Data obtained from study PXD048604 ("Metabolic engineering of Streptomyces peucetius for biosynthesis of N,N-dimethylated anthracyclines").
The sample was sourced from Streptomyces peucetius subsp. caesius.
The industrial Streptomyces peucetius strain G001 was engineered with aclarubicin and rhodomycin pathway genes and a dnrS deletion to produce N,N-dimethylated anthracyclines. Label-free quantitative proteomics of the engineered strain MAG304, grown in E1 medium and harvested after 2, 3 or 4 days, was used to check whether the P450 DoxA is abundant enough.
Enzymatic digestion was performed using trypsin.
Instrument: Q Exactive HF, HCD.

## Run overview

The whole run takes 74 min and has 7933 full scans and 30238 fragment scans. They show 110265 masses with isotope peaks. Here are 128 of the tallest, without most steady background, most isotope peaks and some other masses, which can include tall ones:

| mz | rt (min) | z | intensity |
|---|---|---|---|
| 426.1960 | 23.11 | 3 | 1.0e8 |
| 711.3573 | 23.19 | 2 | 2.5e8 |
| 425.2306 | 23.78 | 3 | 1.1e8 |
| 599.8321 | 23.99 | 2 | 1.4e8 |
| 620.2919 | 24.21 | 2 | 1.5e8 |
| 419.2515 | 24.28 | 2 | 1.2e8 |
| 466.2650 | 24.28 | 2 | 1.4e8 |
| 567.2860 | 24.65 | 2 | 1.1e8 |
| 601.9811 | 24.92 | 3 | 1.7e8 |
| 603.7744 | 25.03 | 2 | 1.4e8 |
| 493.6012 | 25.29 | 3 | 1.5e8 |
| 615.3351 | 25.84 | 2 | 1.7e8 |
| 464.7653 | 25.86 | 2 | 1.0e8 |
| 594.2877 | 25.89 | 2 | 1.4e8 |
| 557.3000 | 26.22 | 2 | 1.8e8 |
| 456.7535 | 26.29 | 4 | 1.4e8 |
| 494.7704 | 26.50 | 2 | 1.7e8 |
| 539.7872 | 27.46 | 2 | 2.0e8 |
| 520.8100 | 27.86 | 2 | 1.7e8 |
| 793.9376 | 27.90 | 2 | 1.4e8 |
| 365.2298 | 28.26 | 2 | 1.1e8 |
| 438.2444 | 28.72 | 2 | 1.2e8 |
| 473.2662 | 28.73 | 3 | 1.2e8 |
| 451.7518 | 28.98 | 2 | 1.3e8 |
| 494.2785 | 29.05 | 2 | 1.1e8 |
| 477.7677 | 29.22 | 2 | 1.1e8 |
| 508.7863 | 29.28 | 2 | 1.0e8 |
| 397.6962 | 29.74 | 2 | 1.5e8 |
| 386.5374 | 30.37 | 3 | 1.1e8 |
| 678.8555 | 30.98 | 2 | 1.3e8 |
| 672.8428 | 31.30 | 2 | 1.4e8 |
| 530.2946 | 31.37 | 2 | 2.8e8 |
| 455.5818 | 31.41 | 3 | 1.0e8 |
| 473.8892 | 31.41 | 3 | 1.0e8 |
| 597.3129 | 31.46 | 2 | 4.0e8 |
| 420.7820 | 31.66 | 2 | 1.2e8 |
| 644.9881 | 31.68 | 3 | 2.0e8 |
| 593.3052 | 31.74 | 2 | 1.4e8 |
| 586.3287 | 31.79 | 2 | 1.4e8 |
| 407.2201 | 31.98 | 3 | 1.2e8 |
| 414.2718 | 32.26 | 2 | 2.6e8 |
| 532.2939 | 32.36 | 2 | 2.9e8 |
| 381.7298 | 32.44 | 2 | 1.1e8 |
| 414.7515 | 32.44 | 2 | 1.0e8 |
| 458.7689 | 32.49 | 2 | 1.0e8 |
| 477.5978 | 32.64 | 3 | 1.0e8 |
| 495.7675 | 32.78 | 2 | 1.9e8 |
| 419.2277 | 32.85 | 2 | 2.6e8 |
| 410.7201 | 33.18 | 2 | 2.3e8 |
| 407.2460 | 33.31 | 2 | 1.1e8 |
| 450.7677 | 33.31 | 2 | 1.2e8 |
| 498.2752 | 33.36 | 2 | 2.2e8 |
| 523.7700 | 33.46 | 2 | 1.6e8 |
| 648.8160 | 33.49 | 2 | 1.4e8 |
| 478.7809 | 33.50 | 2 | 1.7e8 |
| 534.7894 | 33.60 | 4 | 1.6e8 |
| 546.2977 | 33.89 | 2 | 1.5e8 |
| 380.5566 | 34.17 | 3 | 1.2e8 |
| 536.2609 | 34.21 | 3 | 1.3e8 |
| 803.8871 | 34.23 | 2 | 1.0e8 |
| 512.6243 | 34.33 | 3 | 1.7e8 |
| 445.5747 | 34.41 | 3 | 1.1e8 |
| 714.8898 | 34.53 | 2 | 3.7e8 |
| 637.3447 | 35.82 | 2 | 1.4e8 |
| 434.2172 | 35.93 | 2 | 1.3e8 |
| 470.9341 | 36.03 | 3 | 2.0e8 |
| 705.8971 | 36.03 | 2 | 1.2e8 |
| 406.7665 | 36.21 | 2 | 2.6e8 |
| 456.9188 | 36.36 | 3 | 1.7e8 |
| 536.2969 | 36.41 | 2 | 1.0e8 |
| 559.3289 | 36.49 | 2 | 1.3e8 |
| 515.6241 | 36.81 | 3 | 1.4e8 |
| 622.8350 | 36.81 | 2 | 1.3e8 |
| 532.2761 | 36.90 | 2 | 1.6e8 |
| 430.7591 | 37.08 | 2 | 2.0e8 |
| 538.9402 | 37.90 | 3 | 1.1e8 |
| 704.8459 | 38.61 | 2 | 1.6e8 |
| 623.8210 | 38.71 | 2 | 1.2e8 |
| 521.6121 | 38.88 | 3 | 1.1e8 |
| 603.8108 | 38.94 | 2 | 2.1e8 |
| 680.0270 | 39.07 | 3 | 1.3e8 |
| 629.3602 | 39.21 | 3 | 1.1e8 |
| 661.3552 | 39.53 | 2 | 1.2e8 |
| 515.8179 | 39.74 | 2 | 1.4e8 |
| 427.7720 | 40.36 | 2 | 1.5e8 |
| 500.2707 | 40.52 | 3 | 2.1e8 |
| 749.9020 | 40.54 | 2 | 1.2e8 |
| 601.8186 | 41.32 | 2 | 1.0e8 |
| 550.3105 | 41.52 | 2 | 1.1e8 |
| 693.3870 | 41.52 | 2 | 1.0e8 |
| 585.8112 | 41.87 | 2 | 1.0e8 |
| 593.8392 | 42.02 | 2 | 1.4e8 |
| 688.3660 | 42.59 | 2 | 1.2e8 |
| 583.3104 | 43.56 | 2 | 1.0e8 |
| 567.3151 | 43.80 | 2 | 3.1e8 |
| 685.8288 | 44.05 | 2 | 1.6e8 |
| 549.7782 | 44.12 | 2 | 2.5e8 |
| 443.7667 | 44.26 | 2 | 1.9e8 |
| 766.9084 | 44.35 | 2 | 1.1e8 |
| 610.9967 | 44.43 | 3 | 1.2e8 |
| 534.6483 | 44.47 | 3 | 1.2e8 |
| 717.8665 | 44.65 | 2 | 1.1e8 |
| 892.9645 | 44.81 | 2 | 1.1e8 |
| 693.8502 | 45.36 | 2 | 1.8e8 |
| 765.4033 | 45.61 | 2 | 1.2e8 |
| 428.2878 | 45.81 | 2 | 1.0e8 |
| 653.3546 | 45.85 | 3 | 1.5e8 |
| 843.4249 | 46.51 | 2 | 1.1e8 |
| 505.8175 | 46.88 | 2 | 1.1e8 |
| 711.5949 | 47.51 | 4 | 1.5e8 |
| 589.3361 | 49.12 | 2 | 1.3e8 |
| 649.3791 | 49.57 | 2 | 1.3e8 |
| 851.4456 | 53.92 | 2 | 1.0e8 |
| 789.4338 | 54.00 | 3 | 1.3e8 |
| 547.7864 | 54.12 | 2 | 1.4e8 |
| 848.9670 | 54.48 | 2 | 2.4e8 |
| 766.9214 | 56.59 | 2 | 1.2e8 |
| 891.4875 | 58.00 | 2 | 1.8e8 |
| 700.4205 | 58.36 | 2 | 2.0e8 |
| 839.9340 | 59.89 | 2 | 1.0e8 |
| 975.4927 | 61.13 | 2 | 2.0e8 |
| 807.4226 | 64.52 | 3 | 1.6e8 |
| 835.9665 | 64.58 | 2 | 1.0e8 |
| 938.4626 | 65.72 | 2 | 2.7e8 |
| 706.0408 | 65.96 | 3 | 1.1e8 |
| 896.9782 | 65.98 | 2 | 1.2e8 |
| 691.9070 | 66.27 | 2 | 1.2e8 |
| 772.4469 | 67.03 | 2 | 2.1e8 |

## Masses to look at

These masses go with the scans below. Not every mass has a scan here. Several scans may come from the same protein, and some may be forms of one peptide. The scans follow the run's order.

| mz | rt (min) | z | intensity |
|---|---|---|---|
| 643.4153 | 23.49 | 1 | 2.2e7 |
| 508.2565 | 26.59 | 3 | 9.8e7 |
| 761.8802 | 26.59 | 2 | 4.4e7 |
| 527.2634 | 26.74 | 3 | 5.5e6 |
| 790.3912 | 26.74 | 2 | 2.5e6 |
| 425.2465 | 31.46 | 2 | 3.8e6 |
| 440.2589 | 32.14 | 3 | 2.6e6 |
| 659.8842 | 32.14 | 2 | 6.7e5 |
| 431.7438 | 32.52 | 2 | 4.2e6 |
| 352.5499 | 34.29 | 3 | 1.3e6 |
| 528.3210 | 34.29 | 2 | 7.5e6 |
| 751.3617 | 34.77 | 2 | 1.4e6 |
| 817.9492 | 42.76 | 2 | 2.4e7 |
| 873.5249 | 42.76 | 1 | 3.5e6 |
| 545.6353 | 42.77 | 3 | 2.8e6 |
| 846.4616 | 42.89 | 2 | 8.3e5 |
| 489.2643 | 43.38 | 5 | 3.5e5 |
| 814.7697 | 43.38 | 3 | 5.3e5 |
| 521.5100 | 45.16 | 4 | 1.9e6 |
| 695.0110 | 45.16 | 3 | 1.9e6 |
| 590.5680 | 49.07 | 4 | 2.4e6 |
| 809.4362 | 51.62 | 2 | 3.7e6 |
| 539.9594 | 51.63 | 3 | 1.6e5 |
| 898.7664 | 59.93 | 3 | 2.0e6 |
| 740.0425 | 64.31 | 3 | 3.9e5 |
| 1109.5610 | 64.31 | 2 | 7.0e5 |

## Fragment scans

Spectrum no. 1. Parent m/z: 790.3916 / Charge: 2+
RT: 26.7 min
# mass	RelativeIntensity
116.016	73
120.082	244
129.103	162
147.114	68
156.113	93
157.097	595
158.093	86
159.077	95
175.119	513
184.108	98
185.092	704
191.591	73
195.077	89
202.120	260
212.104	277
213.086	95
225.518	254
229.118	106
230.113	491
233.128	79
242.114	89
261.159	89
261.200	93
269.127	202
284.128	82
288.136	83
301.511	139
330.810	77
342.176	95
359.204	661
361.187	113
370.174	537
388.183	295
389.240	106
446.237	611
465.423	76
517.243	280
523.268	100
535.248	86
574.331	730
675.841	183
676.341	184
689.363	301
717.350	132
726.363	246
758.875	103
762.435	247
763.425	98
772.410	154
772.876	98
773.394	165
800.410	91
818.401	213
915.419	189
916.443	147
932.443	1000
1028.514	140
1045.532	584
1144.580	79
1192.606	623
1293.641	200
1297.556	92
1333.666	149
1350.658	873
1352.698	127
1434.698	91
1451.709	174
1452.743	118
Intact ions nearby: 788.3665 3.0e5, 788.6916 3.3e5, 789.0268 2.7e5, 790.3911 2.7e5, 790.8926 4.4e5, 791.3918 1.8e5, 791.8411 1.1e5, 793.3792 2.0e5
First choice: (cam)-ATGTFLNEDKSPSR (probable)
What each peak is:
m/z 120.082: imm(F)
m/z 157.097: int SP-CO
m/z 158.093: y1-NH3
m/z 159.077: int TG
m/z 175.119: y1
m/z 185.092: int SP
m/z 202.120: a2
m/z 212.104: b2-H2O
m/z 230.113: b2
m/z 261.159: int FL
m/z 269.127: b3-H2O
m/z 342.176: y3-NH3
m/z 359.204: y3
m/z 370.174: b4-H2O
m/z 388.183: b4
m/z 446.237: y4
m/z 517.243: b5-H2O
m/z 523.268: y9^2
m/z 535.248: b5
m/z 574.331: y5
m/z 675.841: y12^2
m/z 676.341: y12^2 isotope
m/z 689.363: y6
m/z 717.350: y13-H2O^2
m/z 726.363: y13^2
m/z 818.401: y7
m/z 915.419: y8-NH3
m/z 932.443: y8
m/z 1028.514: y9-NH3
m/z 1045.532: y9
m/z 1192.606: y10
m/z 1293.641: y11
m/z 1350.658: y12
m/z 1434.698: y13-NH3
m/z 1451.709: y13

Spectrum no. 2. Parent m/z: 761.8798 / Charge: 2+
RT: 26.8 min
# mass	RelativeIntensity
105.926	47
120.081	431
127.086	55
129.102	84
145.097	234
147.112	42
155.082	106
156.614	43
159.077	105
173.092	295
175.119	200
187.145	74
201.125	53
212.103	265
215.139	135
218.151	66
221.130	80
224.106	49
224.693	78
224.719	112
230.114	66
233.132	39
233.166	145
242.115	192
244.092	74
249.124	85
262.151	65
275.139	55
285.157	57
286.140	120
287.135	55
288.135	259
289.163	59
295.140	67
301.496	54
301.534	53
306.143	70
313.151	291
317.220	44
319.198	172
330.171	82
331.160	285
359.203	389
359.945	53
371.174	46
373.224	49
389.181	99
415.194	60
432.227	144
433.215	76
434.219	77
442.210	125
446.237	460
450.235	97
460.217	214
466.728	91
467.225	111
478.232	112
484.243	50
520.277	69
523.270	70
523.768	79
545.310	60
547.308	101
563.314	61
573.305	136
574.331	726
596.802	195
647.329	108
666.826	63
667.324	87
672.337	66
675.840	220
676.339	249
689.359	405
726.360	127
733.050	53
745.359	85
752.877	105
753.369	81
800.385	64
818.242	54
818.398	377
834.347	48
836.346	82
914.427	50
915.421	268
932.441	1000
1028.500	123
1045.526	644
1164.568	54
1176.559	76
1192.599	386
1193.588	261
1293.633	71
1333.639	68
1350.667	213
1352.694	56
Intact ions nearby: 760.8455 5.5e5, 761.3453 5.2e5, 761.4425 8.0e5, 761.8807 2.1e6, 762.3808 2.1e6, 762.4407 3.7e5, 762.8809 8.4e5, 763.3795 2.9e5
Compared with scan 1, this peptide measures about 57.02 Da lighter. Recurring here: scan 1's y8, y9, y9^2, y10, y11, y12, y12^2 and y13^2. Shifted by that mass: scan 1's b2 to 173.092, b4 to 331.160, b5 to 478.232.
First choice: ATGTFLNEDKSPSR (confident)
What each peak is:
m/z 120.081: imm(F)
m/z 145.097: a2
m/z 155.082: b2-H2O
m/z 159.077: int TG
m/z 173.092: b2
m/z 175.119: y1
m/z 212.103: b3-H2O
m/z 221.130: int TF-CO
m/z 230.114: b3
m/z 244.092: int NE
m/z 249.124: int TF
m/z 262.151: y2
m/z 288.135: int GTF-H2O
m/z 306.143: int GTF
m/z 313.151: b4-H2O
m/z 331.160: b4
m/z 359.203: y3
m/z 446.237: y4
m/z 450.235: a5
m/z 460.217: b5-H2O
m/z 466.728: y8^2
m/z 478.232: b5
m/z 523.270: y9^2
m/z 523.768: y9^2 isotope
m/z 573.305: b6-H2O
m/z 574.331: y5
m/z 596.802: y10^2
m/z 647.329: y11^2
m/z 666.826: y12-H2O^2
m/z 667.324: y12-NH3^2
m/z 672.337: y6-NH3
m/z 675.840: y12^2
m/z 676.339: y12^2 isotope
m/z 689.359: y6
m/z 726.360: y13^2
m/z 752.877: prec-H2O^2
m/z 753.369: prec-NH3^2
m/z 800.385: y7-H2O
m/z 818.398: y7
m/z 914.427: y8-H2O
m/z 915.421: y8-NH3
m/z 932.441: y8
m/z 1028.500: y9-NH3
m/z 1045.526: y9
m/z 1164.568: b11
m/z 1192.599: y10
m/z 1293.633: y11
m/z 1333.639: y12-NH3
m/z 1350.667: y12

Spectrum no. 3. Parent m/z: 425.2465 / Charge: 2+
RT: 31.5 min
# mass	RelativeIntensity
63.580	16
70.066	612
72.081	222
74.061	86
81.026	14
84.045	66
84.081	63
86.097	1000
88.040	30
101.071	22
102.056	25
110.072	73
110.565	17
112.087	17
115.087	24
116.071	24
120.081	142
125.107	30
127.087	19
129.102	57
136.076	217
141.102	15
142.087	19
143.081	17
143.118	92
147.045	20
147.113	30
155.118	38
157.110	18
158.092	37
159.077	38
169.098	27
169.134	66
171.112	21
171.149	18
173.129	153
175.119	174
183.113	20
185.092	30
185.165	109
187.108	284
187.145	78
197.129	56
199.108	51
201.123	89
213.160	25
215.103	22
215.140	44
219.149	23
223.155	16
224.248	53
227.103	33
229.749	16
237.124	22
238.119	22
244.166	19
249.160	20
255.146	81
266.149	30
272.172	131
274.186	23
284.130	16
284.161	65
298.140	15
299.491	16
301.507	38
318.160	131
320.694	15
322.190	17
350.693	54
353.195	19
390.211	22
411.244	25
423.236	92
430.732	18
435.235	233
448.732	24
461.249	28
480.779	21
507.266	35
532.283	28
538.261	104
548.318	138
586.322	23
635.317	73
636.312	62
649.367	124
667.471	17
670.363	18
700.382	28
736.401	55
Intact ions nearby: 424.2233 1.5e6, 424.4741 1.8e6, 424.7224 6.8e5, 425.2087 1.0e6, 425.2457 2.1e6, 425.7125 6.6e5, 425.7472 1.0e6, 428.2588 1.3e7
First choice: LSTLYPR (confident)
What each peak is:
m/z 70.066: imm(P)
m/z 74.061: imm(T)
m/z 86.097: imm(L/I)
m/z 112.087: imm(R-NH3)
m/z 136.076: imm(Y)
m/z 157.110: y1-H2O
m/z 158.092: y1-NH3
m/z 173.129: a2
m/z 175.119: y1
m/z 183.113: b2-H2O
m/z 187.145: int TL-CO
m/z 197.129: int TL-H2O
m/z 201.123: b2
m/z 215.140: int TL
m/z 255.146: y2-NH3
m/z 266.149: y4-NH3^2
m/z 272.172: y2
m/z 284.161: b3-H2O
m/z 435.235: y3
m/z 548.318: y4
m/z 649.367: y5
m/z 736.401: y6

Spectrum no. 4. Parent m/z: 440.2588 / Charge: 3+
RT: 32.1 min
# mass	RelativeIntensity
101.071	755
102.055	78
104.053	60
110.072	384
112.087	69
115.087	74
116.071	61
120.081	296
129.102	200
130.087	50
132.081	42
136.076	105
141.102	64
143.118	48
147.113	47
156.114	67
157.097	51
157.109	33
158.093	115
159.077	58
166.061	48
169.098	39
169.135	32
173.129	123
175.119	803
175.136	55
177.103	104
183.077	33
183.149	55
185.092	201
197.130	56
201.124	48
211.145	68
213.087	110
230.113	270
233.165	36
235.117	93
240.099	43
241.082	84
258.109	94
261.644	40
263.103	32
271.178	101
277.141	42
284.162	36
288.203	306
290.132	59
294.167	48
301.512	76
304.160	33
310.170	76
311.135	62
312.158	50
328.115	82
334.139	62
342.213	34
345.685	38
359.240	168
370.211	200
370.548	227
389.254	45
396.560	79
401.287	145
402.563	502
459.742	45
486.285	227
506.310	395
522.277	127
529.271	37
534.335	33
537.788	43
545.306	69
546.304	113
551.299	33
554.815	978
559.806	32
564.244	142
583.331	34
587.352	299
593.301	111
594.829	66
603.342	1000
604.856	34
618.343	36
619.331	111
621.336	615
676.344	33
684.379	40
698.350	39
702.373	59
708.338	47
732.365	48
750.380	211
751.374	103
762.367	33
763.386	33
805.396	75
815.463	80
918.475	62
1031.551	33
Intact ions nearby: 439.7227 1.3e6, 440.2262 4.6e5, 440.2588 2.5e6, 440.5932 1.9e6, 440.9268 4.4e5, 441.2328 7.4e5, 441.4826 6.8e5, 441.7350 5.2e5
First choice: IPHRIDGELLR (confident)
What each peak is:
m/z 102.055: imm(E)
m/z 110.072: imm(H)
m/z 112.087: imm(R-NH3)
m/z 157.109: y1-H2O
m/z 158.093: y1-NH3
m/z 175.119: y1
m/z 183.149: a2
m/z 211.145: b2
m/z 271.178: y2-NH3
m/z 288.203: y2
m/z 370.211: y9^3
m/z 370.548: y9^3 isotope
m/z 401.287: y3
m/z 402.563: y10^3
m/z 459.742: b8^2
m/z 486.285: y8^2
m/z 522.277: int HRID
m/z 546.304: y9-NH3^2
m/z 554.815: y9^2
m/z 587.352: y5
m/z 594.829: y10-NH3^2
m/z 603.342: y10^2
m/z 619.331: int PHRID
m/z 702.373: y6
m/z 815.463: y7
m/z 918.475: b8

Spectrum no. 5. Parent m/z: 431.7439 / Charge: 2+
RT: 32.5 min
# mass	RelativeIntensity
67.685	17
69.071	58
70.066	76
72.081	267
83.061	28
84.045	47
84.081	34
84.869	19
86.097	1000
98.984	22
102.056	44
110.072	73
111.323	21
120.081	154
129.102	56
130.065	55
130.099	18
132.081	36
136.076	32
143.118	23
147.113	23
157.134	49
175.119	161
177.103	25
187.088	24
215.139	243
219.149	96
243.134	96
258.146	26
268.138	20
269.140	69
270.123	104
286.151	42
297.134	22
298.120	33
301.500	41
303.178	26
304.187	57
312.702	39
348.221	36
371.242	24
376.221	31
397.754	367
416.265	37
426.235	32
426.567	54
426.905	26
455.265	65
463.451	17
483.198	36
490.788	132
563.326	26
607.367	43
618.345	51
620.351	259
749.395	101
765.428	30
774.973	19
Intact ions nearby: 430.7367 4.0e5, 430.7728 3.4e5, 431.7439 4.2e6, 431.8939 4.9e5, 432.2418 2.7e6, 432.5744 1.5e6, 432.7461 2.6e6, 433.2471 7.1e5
First choice: IEGFIQR (confident)
What each peak is:
m/z 84.045: imm(E-H2O)
m/z 86.097: imm(L/I)
m/z 102.056: imm(E)
m/z 120.081: imm(F)
m/z 175.119: y1
m/z 215.139: a2
m/z 243.134: b2
m/z 286.151: y2-NH3
m/z 303.178: y2
m/z 416.265: y3
m/z 563.326: y4
m/z 620.351: y5
m/z 749.395: y6

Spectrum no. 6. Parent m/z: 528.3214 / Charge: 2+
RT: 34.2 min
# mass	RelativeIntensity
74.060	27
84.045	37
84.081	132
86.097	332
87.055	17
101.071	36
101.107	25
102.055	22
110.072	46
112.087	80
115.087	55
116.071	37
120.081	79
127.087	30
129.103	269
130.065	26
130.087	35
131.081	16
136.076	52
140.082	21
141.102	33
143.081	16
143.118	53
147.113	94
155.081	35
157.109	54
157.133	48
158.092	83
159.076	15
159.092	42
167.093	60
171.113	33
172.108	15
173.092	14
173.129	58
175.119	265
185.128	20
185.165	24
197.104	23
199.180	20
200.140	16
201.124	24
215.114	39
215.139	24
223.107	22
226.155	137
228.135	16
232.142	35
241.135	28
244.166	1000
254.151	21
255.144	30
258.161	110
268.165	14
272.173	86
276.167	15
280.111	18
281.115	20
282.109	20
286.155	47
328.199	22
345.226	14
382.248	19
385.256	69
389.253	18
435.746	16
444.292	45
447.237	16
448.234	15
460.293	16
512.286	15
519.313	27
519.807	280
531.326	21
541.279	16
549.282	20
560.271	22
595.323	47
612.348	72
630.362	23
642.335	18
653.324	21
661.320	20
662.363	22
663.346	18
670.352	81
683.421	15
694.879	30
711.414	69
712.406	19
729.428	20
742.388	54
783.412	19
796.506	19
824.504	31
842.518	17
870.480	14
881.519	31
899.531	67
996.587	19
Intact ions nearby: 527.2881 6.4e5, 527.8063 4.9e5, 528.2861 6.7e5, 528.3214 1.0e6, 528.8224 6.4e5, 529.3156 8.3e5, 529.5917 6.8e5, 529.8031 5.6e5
First choice: RGLVGEVIGR (confident)
What each peak is:
m/z 84.045: imm(E-H2O)
m/z 86.097: imm(L/I)
m/z 102.055: imm(E)
m/z 112.087: imm(R-NH3)
m/z 157.109: y1-H2O
m/z 158.092: y1-NH3
m/z 175.119: y1
m/z 197.104: b2-NH3
m/z 215.114: y2-NH3
m/z 232.142: y2
m/z 328.199: y3-NH3
m/z 345.226: y3
m/z 444.292: y4
m/z 519.313: prec-H2O^2
m/z 519.807: prec-NH3^2
m/z 595.323: b6-NH3
m/z 612.348: b6
m/z 630.362: y6
m/z 683.421: a7
m/z 711.414: b7
m/z 712.406: y7-NH3
m/z 729.428: y7
m/z 796.506: a8
m/z 824.504: b8
m/z 842.518: y8
m/z 881.519: b9
m/z 899.531: y9

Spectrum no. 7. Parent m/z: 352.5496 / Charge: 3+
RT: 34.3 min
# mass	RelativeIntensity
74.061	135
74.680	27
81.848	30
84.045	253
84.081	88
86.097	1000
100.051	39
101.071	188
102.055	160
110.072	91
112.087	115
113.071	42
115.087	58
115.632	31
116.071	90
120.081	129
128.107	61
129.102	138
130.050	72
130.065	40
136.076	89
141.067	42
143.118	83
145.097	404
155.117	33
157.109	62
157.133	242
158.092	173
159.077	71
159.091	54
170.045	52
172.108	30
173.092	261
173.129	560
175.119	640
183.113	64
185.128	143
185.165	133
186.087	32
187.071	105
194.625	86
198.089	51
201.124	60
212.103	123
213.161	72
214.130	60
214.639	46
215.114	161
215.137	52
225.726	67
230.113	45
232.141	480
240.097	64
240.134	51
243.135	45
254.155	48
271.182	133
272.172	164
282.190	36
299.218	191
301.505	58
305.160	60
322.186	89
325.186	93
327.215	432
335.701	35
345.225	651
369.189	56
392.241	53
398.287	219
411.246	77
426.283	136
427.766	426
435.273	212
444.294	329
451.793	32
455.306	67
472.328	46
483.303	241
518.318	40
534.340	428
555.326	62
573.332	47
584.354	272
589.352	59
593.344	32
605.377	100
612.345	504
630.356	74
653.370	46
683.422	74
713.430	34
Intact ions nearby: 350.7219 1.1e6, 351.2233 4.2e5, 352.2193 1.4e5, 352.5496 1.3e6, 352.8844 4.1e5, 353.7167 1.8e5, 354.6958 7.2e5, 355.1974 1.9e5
Same neutral mass as scan 6, at another charge and at about the same time. Shared peaks include scan 6's b6, y1, y2, y3, y4 and y6.
First choice: RGLVGEVIGR (confident)
What each peak is:
m/z 84.045: imm(E-H2O)
m/z 86.097: imm(L/I)
m/z 102.055: imm(E)
m/z 112.087: imm(R-NH3)
m/z 157.109: y1-H2O
m/z 158.092: y1-NH3
m/z 175.119: y1
m/z 214.130: b2
m/z 215.114: y2-NH3
m/z 232.141: y2
m/z 299.218: a3
m/z 327.215: b3
m/z 345.225: y3
m/z 398.287: a4
m/z 426.283: b4
m/z 444.294: y4
m/z 455.306: a5
m/z 483.303: b5
m/z 555.326: y5-H2O
m/z 573.332: y5
m/z 584.354: a6
m/z 612.345: b6
m/z 630.356: y6

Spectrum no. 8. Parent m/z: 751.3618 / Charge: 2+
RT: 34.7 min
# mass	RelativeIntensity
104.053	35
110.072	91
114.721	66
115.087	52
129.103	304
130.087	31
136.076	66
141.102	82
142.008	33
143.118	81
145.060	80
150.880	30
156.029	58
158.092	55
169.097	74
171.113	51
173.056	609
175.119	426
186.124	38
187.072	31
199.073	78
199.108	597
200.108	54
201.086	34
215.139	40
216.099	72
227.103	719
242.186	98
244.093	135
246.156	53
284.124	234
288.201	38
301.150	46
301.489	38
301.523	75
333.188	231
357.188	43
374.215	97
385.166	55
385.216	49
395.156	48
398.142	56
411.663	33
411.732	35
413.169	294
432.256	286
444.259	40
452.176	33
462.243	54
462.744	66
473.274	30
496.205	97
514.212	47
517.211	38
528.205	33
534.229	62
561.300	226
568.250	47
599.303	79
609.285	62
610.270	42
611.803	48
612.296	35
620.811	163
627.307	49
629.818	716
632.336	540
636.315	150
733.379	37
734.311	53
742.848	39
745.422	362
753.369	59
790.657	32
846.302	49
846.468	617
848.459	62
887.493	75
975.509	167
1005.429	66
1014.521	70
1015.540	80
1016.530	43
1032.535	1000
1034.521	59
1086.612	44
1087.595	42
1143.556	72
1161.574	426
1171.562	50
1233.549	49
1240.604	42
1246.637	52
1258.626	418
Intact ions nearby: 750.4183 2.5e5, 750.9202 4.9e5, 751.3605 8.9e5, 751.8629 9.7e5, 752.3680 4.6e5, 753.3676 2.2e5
First choice: DGAPEGETLAEVSAR (confident)
What each peak is:
m/z 141.102: int AP-CO
m/z 145.060: a2
m/z 158.092: y1-NH3
m/z 169.097: int AP
m/z 173.056: b2
m/z 175.119: y1
m/z 187.072: int EG
m/z 199.108: int PE-CO
m/z 201.086: int AE
m/z 215.139: int TL
m/z 216.099: a3
m/z 227.103: int PE
m/z 244.093: b3
m/z 246.156: y2
m/z 284.124: int PEG
m/z 333.188: y3
m/z 413.169: int PEGE
m/z 432.256: y4
m/z 452.176: b5-H2O
m/z 514.212: int PEGET
m/z 561.300: y5
m/z 620.811: y12-H2O^2
m/z 629.818: y12^2
m/z 632.336: y6
m/z 742.848: prec-NH3^2
m/z 745.422: y7
m/z 846.468: y8
m/z 975.509: y9
m/z 1014.521: y10-H2O
m/z 1032.535: y10
m/z 1143.556: y11-H2O
m/z 1161.574: y11
m/z 1258.626: y12

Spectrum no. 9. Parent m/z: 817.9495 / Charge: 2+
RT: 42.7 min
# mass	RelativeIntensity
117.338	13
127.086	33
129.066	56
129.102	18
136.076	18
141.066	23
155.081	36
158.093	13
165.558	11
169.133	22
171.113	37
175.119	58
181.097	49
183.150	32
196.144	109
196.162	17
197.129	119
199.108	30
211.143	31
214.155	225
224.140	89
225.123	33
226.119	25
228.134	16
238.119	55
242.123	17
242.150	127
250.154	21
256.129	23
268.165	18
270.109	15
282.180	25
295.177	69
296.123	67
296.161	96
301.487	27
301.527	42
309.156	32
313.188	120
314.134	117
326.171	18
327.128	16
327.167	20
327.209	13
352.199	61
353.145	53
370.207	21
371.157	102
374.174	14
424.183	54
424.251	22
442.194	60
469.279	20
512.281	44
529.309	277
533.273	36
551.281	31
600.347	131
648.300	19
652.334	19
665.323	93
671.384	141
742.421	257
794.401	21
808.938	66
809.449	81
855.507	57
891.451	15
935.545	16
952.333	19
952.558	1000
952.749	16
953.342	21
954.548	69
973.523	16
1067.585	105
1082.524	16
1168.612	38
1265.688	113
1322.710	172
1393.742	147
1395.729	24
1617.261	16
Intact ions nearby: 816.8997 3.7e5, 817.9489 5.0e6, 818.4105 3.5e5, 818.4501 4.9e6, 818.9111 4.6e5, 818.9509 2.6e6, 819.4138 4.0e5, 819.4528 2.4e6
First choice: QLAGPTDPIAAAPGSIR (confident)
What each peak is:
m/z 127.086: int GP-CO
m/z 129.066: int AG
m/z 155.081: int GP
m/z 158.093: y1-NH3
m/z 171.113: int PT-CO
m/z 175.119: y1
m/z 181.097: int PT-H2O
m/z 183.150: int PI-CO
m/z 199.108: int PT
m/z 211.143: int PI
m/z 214.155: a2
m/z 224.140: b2-H2O
m/z 225.123: b2-NH3
m/z 226.119: int AGP
m/z 238.119: int GPT-H2O
m/z 242.150: b2
m/z 256.129: int GPT
m/z 282.180: int PIA
m/z 295.177: b3-H2O
m/z 296.123: int PTD-H2O
m/z 296.161: b3-NH3
m/z 313.188: b3
m/z 314.134: int PTD
m/z 326.171: int DPI
m/z 327.167: int AGPT
m/z 352.199: b4-H2O
m/z 370.207: b4
m/z 371.157: int GPTD
m/z 512.281: y5-NH3
m/z 529.309: y5
m/z 551.281: b6-NH3
m/z 600.347: y6
m/z 665.323: b7-H2O
m/z 671.384: y7
m/z 742.421: y8
m/z 808.938: prec-H2O^2
m/z 855.507: y9
m/z 952.558: y10
m/z 1067.585: y11
m/z 1265.688: y13
m/z 1322.710: y14
m/z 1393.742: y15

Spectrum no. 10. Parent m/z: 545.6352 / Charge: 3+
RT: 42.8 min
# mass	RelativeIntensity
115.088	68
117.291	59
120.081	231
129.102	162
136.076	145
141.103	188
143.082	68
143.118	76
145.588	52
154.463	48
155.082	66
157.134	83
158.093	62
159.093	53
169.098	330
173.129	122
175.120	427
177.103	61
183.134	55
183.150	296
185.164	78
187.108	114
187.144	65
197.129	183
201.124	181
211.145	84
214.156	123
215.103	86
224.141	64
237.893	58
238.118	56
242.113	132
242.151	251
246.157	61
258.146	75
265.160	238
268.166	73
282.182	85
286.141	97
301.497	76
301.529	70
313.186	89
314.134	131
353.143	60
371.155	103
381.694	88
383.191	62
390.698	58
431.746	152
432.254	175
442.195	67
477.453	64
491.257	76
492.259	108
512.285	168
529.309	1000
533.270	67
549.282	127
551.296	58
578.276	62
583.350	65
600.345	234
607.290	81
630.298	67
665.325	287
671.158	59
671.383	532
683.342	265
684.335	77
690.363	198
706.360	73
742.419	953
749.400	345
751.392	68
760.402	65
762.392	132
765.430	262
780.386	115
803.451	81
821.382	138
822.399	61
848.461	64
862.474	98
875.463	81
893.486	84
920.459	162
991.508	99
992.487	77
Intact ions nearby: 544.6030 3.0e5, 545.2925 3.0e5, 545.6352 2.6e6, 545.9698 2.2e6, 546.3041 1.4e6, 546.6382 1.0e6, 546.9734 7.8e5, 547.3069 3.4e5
The same neutral mass as scan 9, in a different charge state and at about the same time. Recurring here: scan 9's b2, b3, y1, y5, y6, y7 and y8.
First choice: QLAGPTDPIAAAPGSIR (confident)
What each peak is:
m/z 115.088: int AA-CO
m/z 141.103: int AP-CO
m/z 143.082: int AA
m/z 155.082: int GP
m/z 158.093: y1-NH3
m/z 169.098: int AP
m/z 173.129: int SI-CO
m/z 175.120: y1
m/z 183.150: int PI-CO
m/z 201.124: int SI
m/z 211.145: int PI
m/z 214.156: a2
m/z 224.141: b2-H2O
m/z 242.113: int PGS
m/z 242.151: b2
m/z 258.146: int GSI
m/z 265.160: y5^2
m/z 282.182: int PIA
m/z 313.186: b3
m/z 314.134: int PTD
m/z 371.155: int GPTD
m/z 432.254: y4
m/z 512.285: y5-NH3
m/z 529.309: y5
m/z 600.345: y6
m/z 665.325: b7-H2O
m/z 671.383: y7
m/z 683.342: b7
m/z 742.419: y8
m/z 762.392: b8-H2O
m/z 780.386: b8
m/z 875.463: b9-H2O
m/z 893.486: b9

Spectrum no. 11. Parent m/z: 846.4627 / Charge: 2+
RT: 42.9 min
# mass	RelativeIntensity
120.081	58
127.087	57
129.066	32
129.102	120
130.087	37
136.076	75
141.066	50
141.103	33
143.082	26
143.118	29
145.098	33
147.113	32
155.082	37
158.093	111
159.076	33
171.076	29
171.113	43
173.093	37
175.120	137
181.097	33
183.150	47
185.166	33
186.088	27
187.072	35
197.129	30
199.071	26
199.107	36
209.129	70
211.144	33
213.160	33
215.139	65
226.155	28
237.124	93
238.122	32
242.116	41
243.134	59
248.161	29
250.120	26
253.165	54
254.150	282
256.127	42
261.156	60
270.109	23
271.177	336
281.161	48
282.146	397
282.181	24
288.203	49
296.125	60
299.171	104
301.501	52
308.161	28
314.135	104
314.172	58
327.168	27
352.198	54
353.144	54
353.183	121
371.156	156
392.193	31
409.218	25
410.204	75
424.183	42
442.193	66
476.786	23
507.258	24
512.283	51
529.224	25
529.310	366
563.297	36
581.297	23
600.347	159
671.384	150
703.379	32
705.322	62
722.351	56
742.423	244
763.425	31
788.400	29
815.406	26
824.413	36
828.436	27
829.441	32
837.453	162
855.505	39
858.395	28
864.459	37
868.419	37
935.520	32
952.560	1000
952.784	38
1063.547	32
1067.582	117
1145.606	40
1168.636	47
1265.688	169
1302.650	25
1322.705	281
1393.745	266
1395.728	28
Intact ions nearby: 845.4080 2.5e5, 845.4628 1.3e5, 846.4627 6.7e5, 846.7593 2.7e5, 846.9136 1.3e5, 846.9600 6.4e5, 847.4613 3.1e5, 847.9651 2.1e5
First choice: no peptide assigned

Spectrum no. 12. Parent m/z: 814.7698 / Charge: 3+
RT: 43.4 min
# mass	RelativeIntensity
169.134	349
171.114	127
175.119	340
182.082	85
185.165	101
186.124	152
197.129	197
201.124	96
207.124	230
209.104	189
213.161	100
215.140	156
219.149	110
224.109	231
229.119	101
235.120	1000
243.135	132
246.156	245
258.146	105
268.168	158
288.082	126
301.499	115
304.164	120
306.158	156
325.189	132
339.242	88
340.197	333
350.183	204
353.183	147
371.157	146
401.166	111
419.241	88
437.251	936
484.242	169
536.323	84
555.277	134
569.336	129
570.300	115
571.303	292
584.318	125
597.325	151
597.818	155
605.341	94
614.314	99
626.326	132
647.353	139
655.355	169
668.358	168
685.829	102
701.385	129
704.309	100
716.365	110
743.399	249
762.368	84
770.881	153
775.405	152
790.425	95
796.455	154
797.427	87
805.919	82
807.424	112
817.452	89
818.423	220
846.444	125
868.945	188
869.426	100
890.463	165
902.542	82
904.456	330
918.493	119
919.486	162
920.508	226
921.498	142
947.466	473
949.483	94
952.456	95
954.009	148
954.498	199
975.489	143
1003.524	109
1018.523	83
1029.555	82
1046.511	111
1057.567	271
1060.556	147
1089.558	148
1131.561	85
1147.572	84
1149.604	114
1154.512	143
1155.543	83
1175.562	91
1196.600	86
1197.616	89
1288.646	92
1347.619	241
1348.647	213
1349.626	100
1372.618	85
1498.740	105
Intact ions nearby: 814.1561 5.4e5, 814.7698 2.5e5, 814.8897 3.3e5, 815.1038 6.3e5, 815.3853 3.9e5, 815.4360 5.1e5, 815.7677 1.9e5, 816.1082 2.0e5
First choice: IGPVTHAMIHHVSC(cam)PVAVVPHAL (confident)
What each peak is:
m/z 171.114: b2
m/z 268.168: b3
m/z 306.158: int PHA
m/z 340.197: y3
m/z 419.241: y4-H2O
m/z 437.251: y4
m/z 536.323: y5
m/z 597.818: b11^2
m/z 605.341: b6
m/z 647.353: b12^2
m/z 770.881: b14^2
m/z 807.424: b8
m/z 868.945: b16^2
m/z 902.542: y9
m/z 904.456: b17^2
m/z 919.486: y17^2
m/z 920.508: b9
m/z 954.009: b18^2
m/z 1003.524: b19^2
m/z 1029.555: y19-H2O^2
m/z 1057.567: b10
m/z 1149.604: y11

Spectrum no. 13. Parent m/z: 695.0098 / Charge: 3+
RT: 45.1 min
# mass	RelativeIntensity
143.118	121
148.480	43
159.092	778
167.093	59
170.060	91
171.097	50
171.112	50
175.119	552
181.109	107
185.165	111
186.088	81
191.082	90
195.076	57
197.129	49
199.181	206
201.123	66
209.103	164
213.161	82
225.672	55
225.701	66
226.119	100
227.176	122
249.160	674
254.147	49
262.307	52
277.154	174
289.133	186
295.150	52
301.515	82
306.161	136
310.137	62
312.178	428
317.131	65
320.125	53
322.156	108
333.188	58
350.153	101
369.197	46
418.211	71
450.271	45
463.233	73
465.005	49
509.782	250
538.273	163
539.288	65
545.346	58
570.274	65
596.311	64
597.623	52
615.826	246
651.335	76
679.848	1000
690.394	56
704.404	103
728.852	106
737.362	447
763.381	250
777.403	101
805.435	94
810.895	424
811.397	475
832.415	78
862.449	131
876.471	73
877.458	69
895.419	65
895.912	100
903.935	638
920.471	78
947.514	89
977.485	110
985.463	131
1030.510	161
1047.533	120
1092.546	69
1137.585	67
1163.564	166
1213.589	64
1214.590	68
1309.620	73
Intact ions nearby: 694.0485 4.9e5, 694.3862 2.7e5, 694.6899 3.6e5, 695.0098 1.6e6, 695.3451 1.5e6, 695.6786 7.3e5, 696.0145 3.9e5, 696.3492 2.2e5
First choice: IYWFDGAPDRVPQPEHR (confident)
What each peak is:
m/z 159.092: imm(W)
m/z 175.119: y1
m/z 197.129: int VP
m/z 226.119: int PQ
m/z 249.160: a2
m/z 277.154: b2
m/z 295.150: y2-NH3
m/z 312.178: y2
m/z 320.125: int FDG
m/z 463.233: b3
m/z 509.782: y8^2
m/z 538.273: y4
m/z 615.826: y10^2
m/z 651.335: y11^2
m/z 679.848: y12^2
m/z 728.852: y13-NH3^2
m/z 737.362: y13^2
m/z 763.381: y6
m/z 810.895: y14^2
m/z 811.397: y14^2 isotope
m/z 862.449: y7
m/z 895.419: y15-NH3^2
m/z 903.935: y15^2
m/z 985.463: y16^2
m/z 1213.589: y10-NH3
m/z 1214.590: y10-NH3 isotope

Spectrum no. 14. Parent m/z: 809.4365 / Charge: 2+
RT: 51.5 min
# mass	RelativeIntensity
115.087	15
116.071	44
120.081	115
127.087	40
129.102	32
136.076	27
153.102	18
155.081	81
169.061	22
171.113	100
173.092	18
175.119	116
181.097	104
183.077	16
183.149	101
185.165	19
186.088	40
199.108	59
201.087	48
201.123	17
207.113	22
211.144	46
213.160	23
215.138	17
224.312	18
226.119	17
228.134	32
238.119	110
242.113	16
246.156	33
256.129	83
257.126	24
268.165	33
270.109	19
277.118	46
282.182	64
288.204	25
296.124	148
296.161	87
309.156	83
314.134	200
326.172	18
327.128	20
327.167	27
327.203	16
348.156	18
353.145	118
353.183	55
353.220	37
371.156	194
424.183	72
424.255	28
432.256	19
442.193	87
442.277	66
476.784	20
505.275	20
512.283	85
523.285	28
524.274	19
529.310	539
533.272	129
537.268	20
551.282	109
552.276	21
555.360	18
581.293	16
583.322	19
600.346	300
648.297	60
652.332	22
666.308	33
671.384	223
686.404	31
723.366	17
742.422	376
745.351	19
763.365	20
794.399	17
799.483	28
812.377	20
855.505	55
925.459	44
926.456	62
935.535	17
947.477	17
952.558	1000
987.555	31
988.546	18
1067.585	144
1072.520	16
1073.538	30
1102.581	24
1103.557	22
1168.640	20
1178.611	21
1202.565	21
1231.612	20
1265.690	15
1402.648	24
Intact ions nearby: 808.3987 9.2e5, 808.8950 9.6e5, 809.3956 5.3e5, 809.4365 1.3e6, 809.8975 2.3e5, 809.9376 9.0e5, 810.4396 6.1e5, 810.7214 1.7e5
Compared with scan 10, this peptide measures about 17.03 Da lighter. Recurring here: that scan's y1, y4, y5, y6, y7 and y8. Moved by the same mass: scan 10's b3 to 296.161, b7 to 666.308, b8 to 763.365.
First choice: (pyro)-QLAGPTDPIAAAPGSIR (confident)
What each peak is:
m/z 127.087: int GP-CO
m/z 155.081: int GP
m/z 171.113: int PT-CO
m/z 175.119: y1
m/z 181.097: int PT-H2O
m/z 183.149: int PI-CO
m/z 199.108: int PT
m/z 201.123: int SI
m/z 207.113: b2-H2O
m/z 211.144: int PI
m/z 226.119: int AGP
m/z 238.119: int GPT-H2O
m/z 242.113: int PGS
m/z 256.129: int GPT
m/z 268.165: a3
m/z 282.182: int PIA
m/z 288.204: y2
m/z 296.124: int PTD-H2O
m/z 296.161: b3
m/z 314.134: int PTD
m/z 326.172: int DPI
m/z 327.167: int AGPT
m/z 327.203: int IAAA
m/z 353.183: b4
m/z 353.220: int PIAA
m/z 371.156: int GPTD
m/z 424.255: int PIAAA
m/z 432.256: y4
m/z 476.784: y10^2
m/z 512.283: y5-NH3
m/z 523.285: a6
m/z 524.274: int PTDPI
m/z 529.310: y5
m/z 533.272: b6-H2O
m/z 551.282: b6
m/z 583.322: y6-NH3
m/z 600.346: y6
m/z 648.297: b7-H2O
m/z 666.308: b7
m/z 671.384: y7
m/z 742.422: y8
m/z 745.351: b8-H2O
m/z 763.365: b8
m/z 855.505: y9
m/z 935.535: y10-NH3
m/z 947.477: b10
m/z 952.558: y10
m/z 1067.585: y11
m/z 1168.640: y12
m/z 1265.690: y13

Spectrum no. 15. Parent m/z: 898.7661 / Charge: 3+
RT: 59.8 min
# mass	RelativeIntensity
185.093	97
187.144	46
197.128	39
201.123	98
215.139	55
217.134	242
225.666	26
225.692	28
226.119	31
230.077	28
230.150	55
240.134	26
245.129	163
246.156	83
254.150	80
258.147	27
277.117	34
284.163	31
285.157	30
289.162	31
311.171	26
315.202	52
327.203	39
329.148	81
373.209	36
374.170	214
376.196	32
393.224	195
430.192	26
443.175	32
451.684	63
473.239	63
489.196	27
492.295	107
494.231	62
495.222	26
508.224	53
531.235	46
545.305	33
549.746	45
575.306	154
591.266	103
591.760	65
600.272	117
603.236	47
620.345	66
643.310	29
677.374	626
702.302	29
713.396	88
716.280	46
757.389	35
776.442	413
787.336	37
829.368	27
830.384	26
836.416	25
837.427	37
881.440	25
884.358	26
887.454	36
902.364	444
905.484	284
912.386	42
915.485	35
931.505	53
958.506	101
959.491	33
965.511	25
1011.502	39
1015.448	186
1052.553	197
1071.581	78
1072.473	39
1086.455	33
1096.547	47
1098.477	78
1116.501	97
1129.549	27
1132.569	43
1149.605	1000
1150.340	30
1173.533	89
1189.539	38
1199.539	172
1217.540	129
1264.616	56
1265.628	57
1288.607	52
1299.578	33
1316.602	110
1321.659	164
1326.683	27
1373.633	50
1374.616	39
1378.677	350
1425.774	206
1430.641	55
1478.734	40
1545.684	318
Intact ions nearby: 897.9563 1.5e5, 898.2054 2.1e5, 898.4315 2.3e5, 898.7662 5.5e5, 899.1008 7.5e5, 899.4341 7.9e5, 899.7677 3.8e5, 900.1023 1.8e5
First choice: WADREEDITTVGGDPFEVGQVFAR (confident)
What each peak is:
m/z 187.144: int IT-CO
m/z 197.128: int IT-H2O
m/z 201.123: int TV
m/z 215.139: int IT
m/z 217.134: int PF-CO
m/z 230.077: int GGD
m/z 240.134: int TVG-H2O
m/z 245.129: int PF
m/z 246.156: y2
m/z 258.147: int TVG
m/z 277.117: int FE
m/z 285.157: int VGQ
m/z 329.148: int VGGD
m/z 374.170: int PFE
m/z 376.196: y3-NH3
m/z 393.224: y3
m/z 443.175: b7-NH3^2
m/z 451.684: b7^2
m/z 473.239: int PFEV
m/z 489.196: int DPFE
m/z 492.295: y4
m/z 508.224: b8^2
m/z 549.746: b9-H2O^2
m/z 575.306: y10^2
m/z 600.272: b10-H2O^2
m/z 620.345: y5
m/z 677.374: y6
m/z 776.442: y7
m/z 787.336: b6
m/z 884.358: b7-H2O
m/z 902.364: b7
m/z 905.484: y8
m/z 1015.448: b8
m/z 1052.553: y9
m/z 1098.477: b9-H2O
m/z 1116.501: b9
m/z 1132.569: y10-NH3
m/z 1149.605: y10
m/z 1199.539: b10-H2O
m/z 1217.540: b10
m/z 1299.578: b11-NH3
m/z 1316.602: b11
m/z 1321.659: y12
m/z 1373.633: b12
m/z 1378.677: y13
m/z 1430.641: b13
m/z 1545.684: b14

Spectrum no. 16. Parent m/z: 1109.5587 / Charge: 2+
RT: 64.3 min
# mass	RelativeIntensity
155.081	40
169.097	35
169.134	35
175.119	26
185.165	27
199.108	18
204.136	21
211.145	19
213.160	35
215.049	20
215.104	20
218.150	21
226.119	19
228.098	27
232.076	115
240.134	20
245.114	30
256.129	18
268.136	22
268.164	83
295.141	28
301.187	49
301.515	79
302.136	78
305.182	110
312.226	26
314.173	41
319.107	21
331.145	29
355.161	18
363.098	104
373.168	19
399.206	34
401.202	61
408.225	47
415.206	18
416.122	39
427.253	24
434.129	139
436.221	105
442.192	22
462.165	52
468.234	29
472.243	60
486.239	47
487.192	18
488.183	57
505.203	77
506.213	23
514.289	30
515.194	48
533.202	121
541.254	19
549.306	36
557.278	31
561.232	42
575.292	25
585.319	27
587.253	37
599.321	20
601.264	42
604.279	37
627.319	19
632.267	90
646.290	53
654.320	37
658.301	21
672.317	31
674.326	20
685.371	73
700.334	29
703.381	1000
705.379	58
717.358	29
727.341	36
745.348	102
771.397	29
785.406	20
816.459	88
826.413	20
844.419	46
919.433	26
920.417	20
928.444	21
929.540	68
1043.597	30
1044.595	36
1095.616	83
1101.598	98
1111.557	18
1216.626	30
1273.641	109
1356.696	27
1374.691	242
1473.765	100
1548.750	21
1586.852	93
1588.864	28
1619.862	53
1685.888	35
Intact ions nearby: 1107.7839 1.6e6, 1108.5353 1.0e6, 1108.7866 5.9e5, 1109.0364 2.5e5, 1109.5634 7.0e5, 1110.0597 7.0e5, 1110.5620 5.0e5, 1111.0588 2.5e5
First choice: AC(cam)SDVVLVTGDGDLLPGLMSAK (confident)
What each peak is:
m/z 155.081: int PG
m/z 185.165: int VL-CO
m/z 211.145: int LP
m/z 213.160: int VL
m/z 215.104: int DV
m/z 218.150: y2
m/z 232.076: b2
m/z 268.164: int LPG
m/z 302.136: int SDV
m/z 305.182: y3
m/z 312.226: int VVL
m/z 314.173: int DVV
m/z 319.107: b3
m/z 363.098: int C(cam)SD
m/z 399.206: int PGLM
m/z 401.202: int SDVV
m/z 416.122: b4-H2O
m/z 427.253: int DVVL
m/z 434.129: b4
m/z 436.221: y4
m/z 462.165: int C(cam)SDV
m/z 486.239: int PGLMS
m/z 505.203: a5
m/z 515.194: b5-H2O
m/z 533.202: b5
m/z 549.306: y5
m/z 557.278: int PGLMSA
m/z 604.279: a6
m/z 632.267: b6
m/z 685.371: y7-H2O
m/z 703.381: y7
m/z 717.358: a7
m/z 727.341: b7-H2O
m/z 745.348: b7
m/z 785.406: y16-NH3^2
m/z 816.459: y8
m/z 826.413: b8-H2O
m/z 844.419: b8
m/z 929.540: y9
m/z 1044.595: y10
m/z 1101.598: y11
m/z 1216.626: y12
m/z 1273.641: y13
m/z 1356.696: y14-H2O
m/z 1374.691: y14
m/z 1473.765: y15
m/z 1586.852: y16
m/z 1685.888: y17

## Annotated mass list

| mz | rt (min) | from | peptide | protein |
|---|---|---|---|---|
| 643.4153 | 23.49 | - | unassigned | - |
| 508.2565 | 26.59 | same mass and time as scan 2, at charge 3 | ATGTFLNEDKSPSR | - |
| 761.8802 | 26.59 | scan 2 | ATGTFLNEDKSPSR | - |
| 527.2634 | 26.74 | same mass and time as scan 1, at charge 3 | (cam)-ATGTFLNEDKSPSR | - |
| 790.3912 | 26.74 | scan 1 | (cam)-ATGTFLNEDKSPSR | - |
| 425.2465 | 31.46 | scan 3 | LSTLYPR | NYN domain-containing protein (A0ABY6I4D2) |
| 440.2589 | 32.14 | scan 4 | IPHRIDGELLR | NYN domain-containing protein (A0ABY6I4D2) |
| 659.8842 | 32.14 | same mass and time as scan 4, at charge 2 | IPHRIDGELLR | NYN domain-containing protein (A0ABY6I4D2) |
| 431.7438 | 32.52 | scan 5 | IEGFIQR | - |
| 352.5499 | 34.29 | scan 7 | RGLVGEVIGR | ndk |
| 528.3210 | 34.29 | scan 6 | RGLVGEVIGR | ndk |
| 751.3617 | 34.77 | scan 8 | DGAPEGETLAEVSAR | - |
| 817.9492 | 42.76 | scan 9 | QLAGPTDPIAAAPGSIR | ndk |
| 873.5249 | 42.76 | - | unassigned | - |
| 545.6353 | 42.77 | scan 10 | QLAGPTDPIAAAPGSIR | ndk |
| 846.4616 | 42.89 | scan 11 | unassigned | - |
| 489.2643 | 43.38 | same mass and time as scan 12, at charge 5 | IGPVTHAMIHHVSC(cam)PVAVVPHAL | - |
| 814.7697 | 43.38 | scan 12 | IGPVTHAMIHHVSC(cam)PVAVVPHAL | - |
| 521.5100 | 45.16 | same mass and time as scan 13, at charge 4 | IYWFDGAPDRVPQPEHR | NYN domain-containing protein (A0ABY6I4D2) |
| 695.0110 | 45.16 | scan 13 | IYWFDGAPDRVPQPEHR | NYN domain-containing protein (A0ABY6I4D2) |
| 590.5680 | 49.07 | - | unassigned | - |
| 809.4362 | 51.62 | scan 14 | (pyro)-QLAGPTDPIAAAPGSIR | ndk |
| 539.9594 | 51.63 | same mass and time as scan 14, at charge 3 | (pyro)-QLAGPTDPIAAAPGSIR | ndk |
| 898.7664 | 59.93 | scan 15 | WADREEDITTVGGDPFEVGQVFAR | NYN domain-containing protein (A0ABY6I4D2) |
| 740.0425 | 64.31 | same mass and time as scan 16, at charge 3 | AC(cam)SDVVLVTGDGDLLPGLMSAK | NYN domain-containing protein (A0ABY6I4D2) |
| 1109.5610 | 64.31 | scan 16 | AC(cam)SDVVLVTGDGDLLPGLMSAK | NYN domain-containing protein (A0ABY6I4D2) |

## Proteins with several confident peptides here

- Scans 3, 4, 13, 15 and 16: 5 peptides of NYN domain-containing protein (OGH68_08985, A0ABY6I4D2). These scans cover residues 56-72, 115-136, 313-336 and 351-368 of its 425 residues.
- Scans 6, 7, 9, 10 and 14: 2 peptides of Nucleoside diphosphate kinase (ndk, A0ABY6I815). These scans cover residues 16-25 and 88-104 of its 137 residues.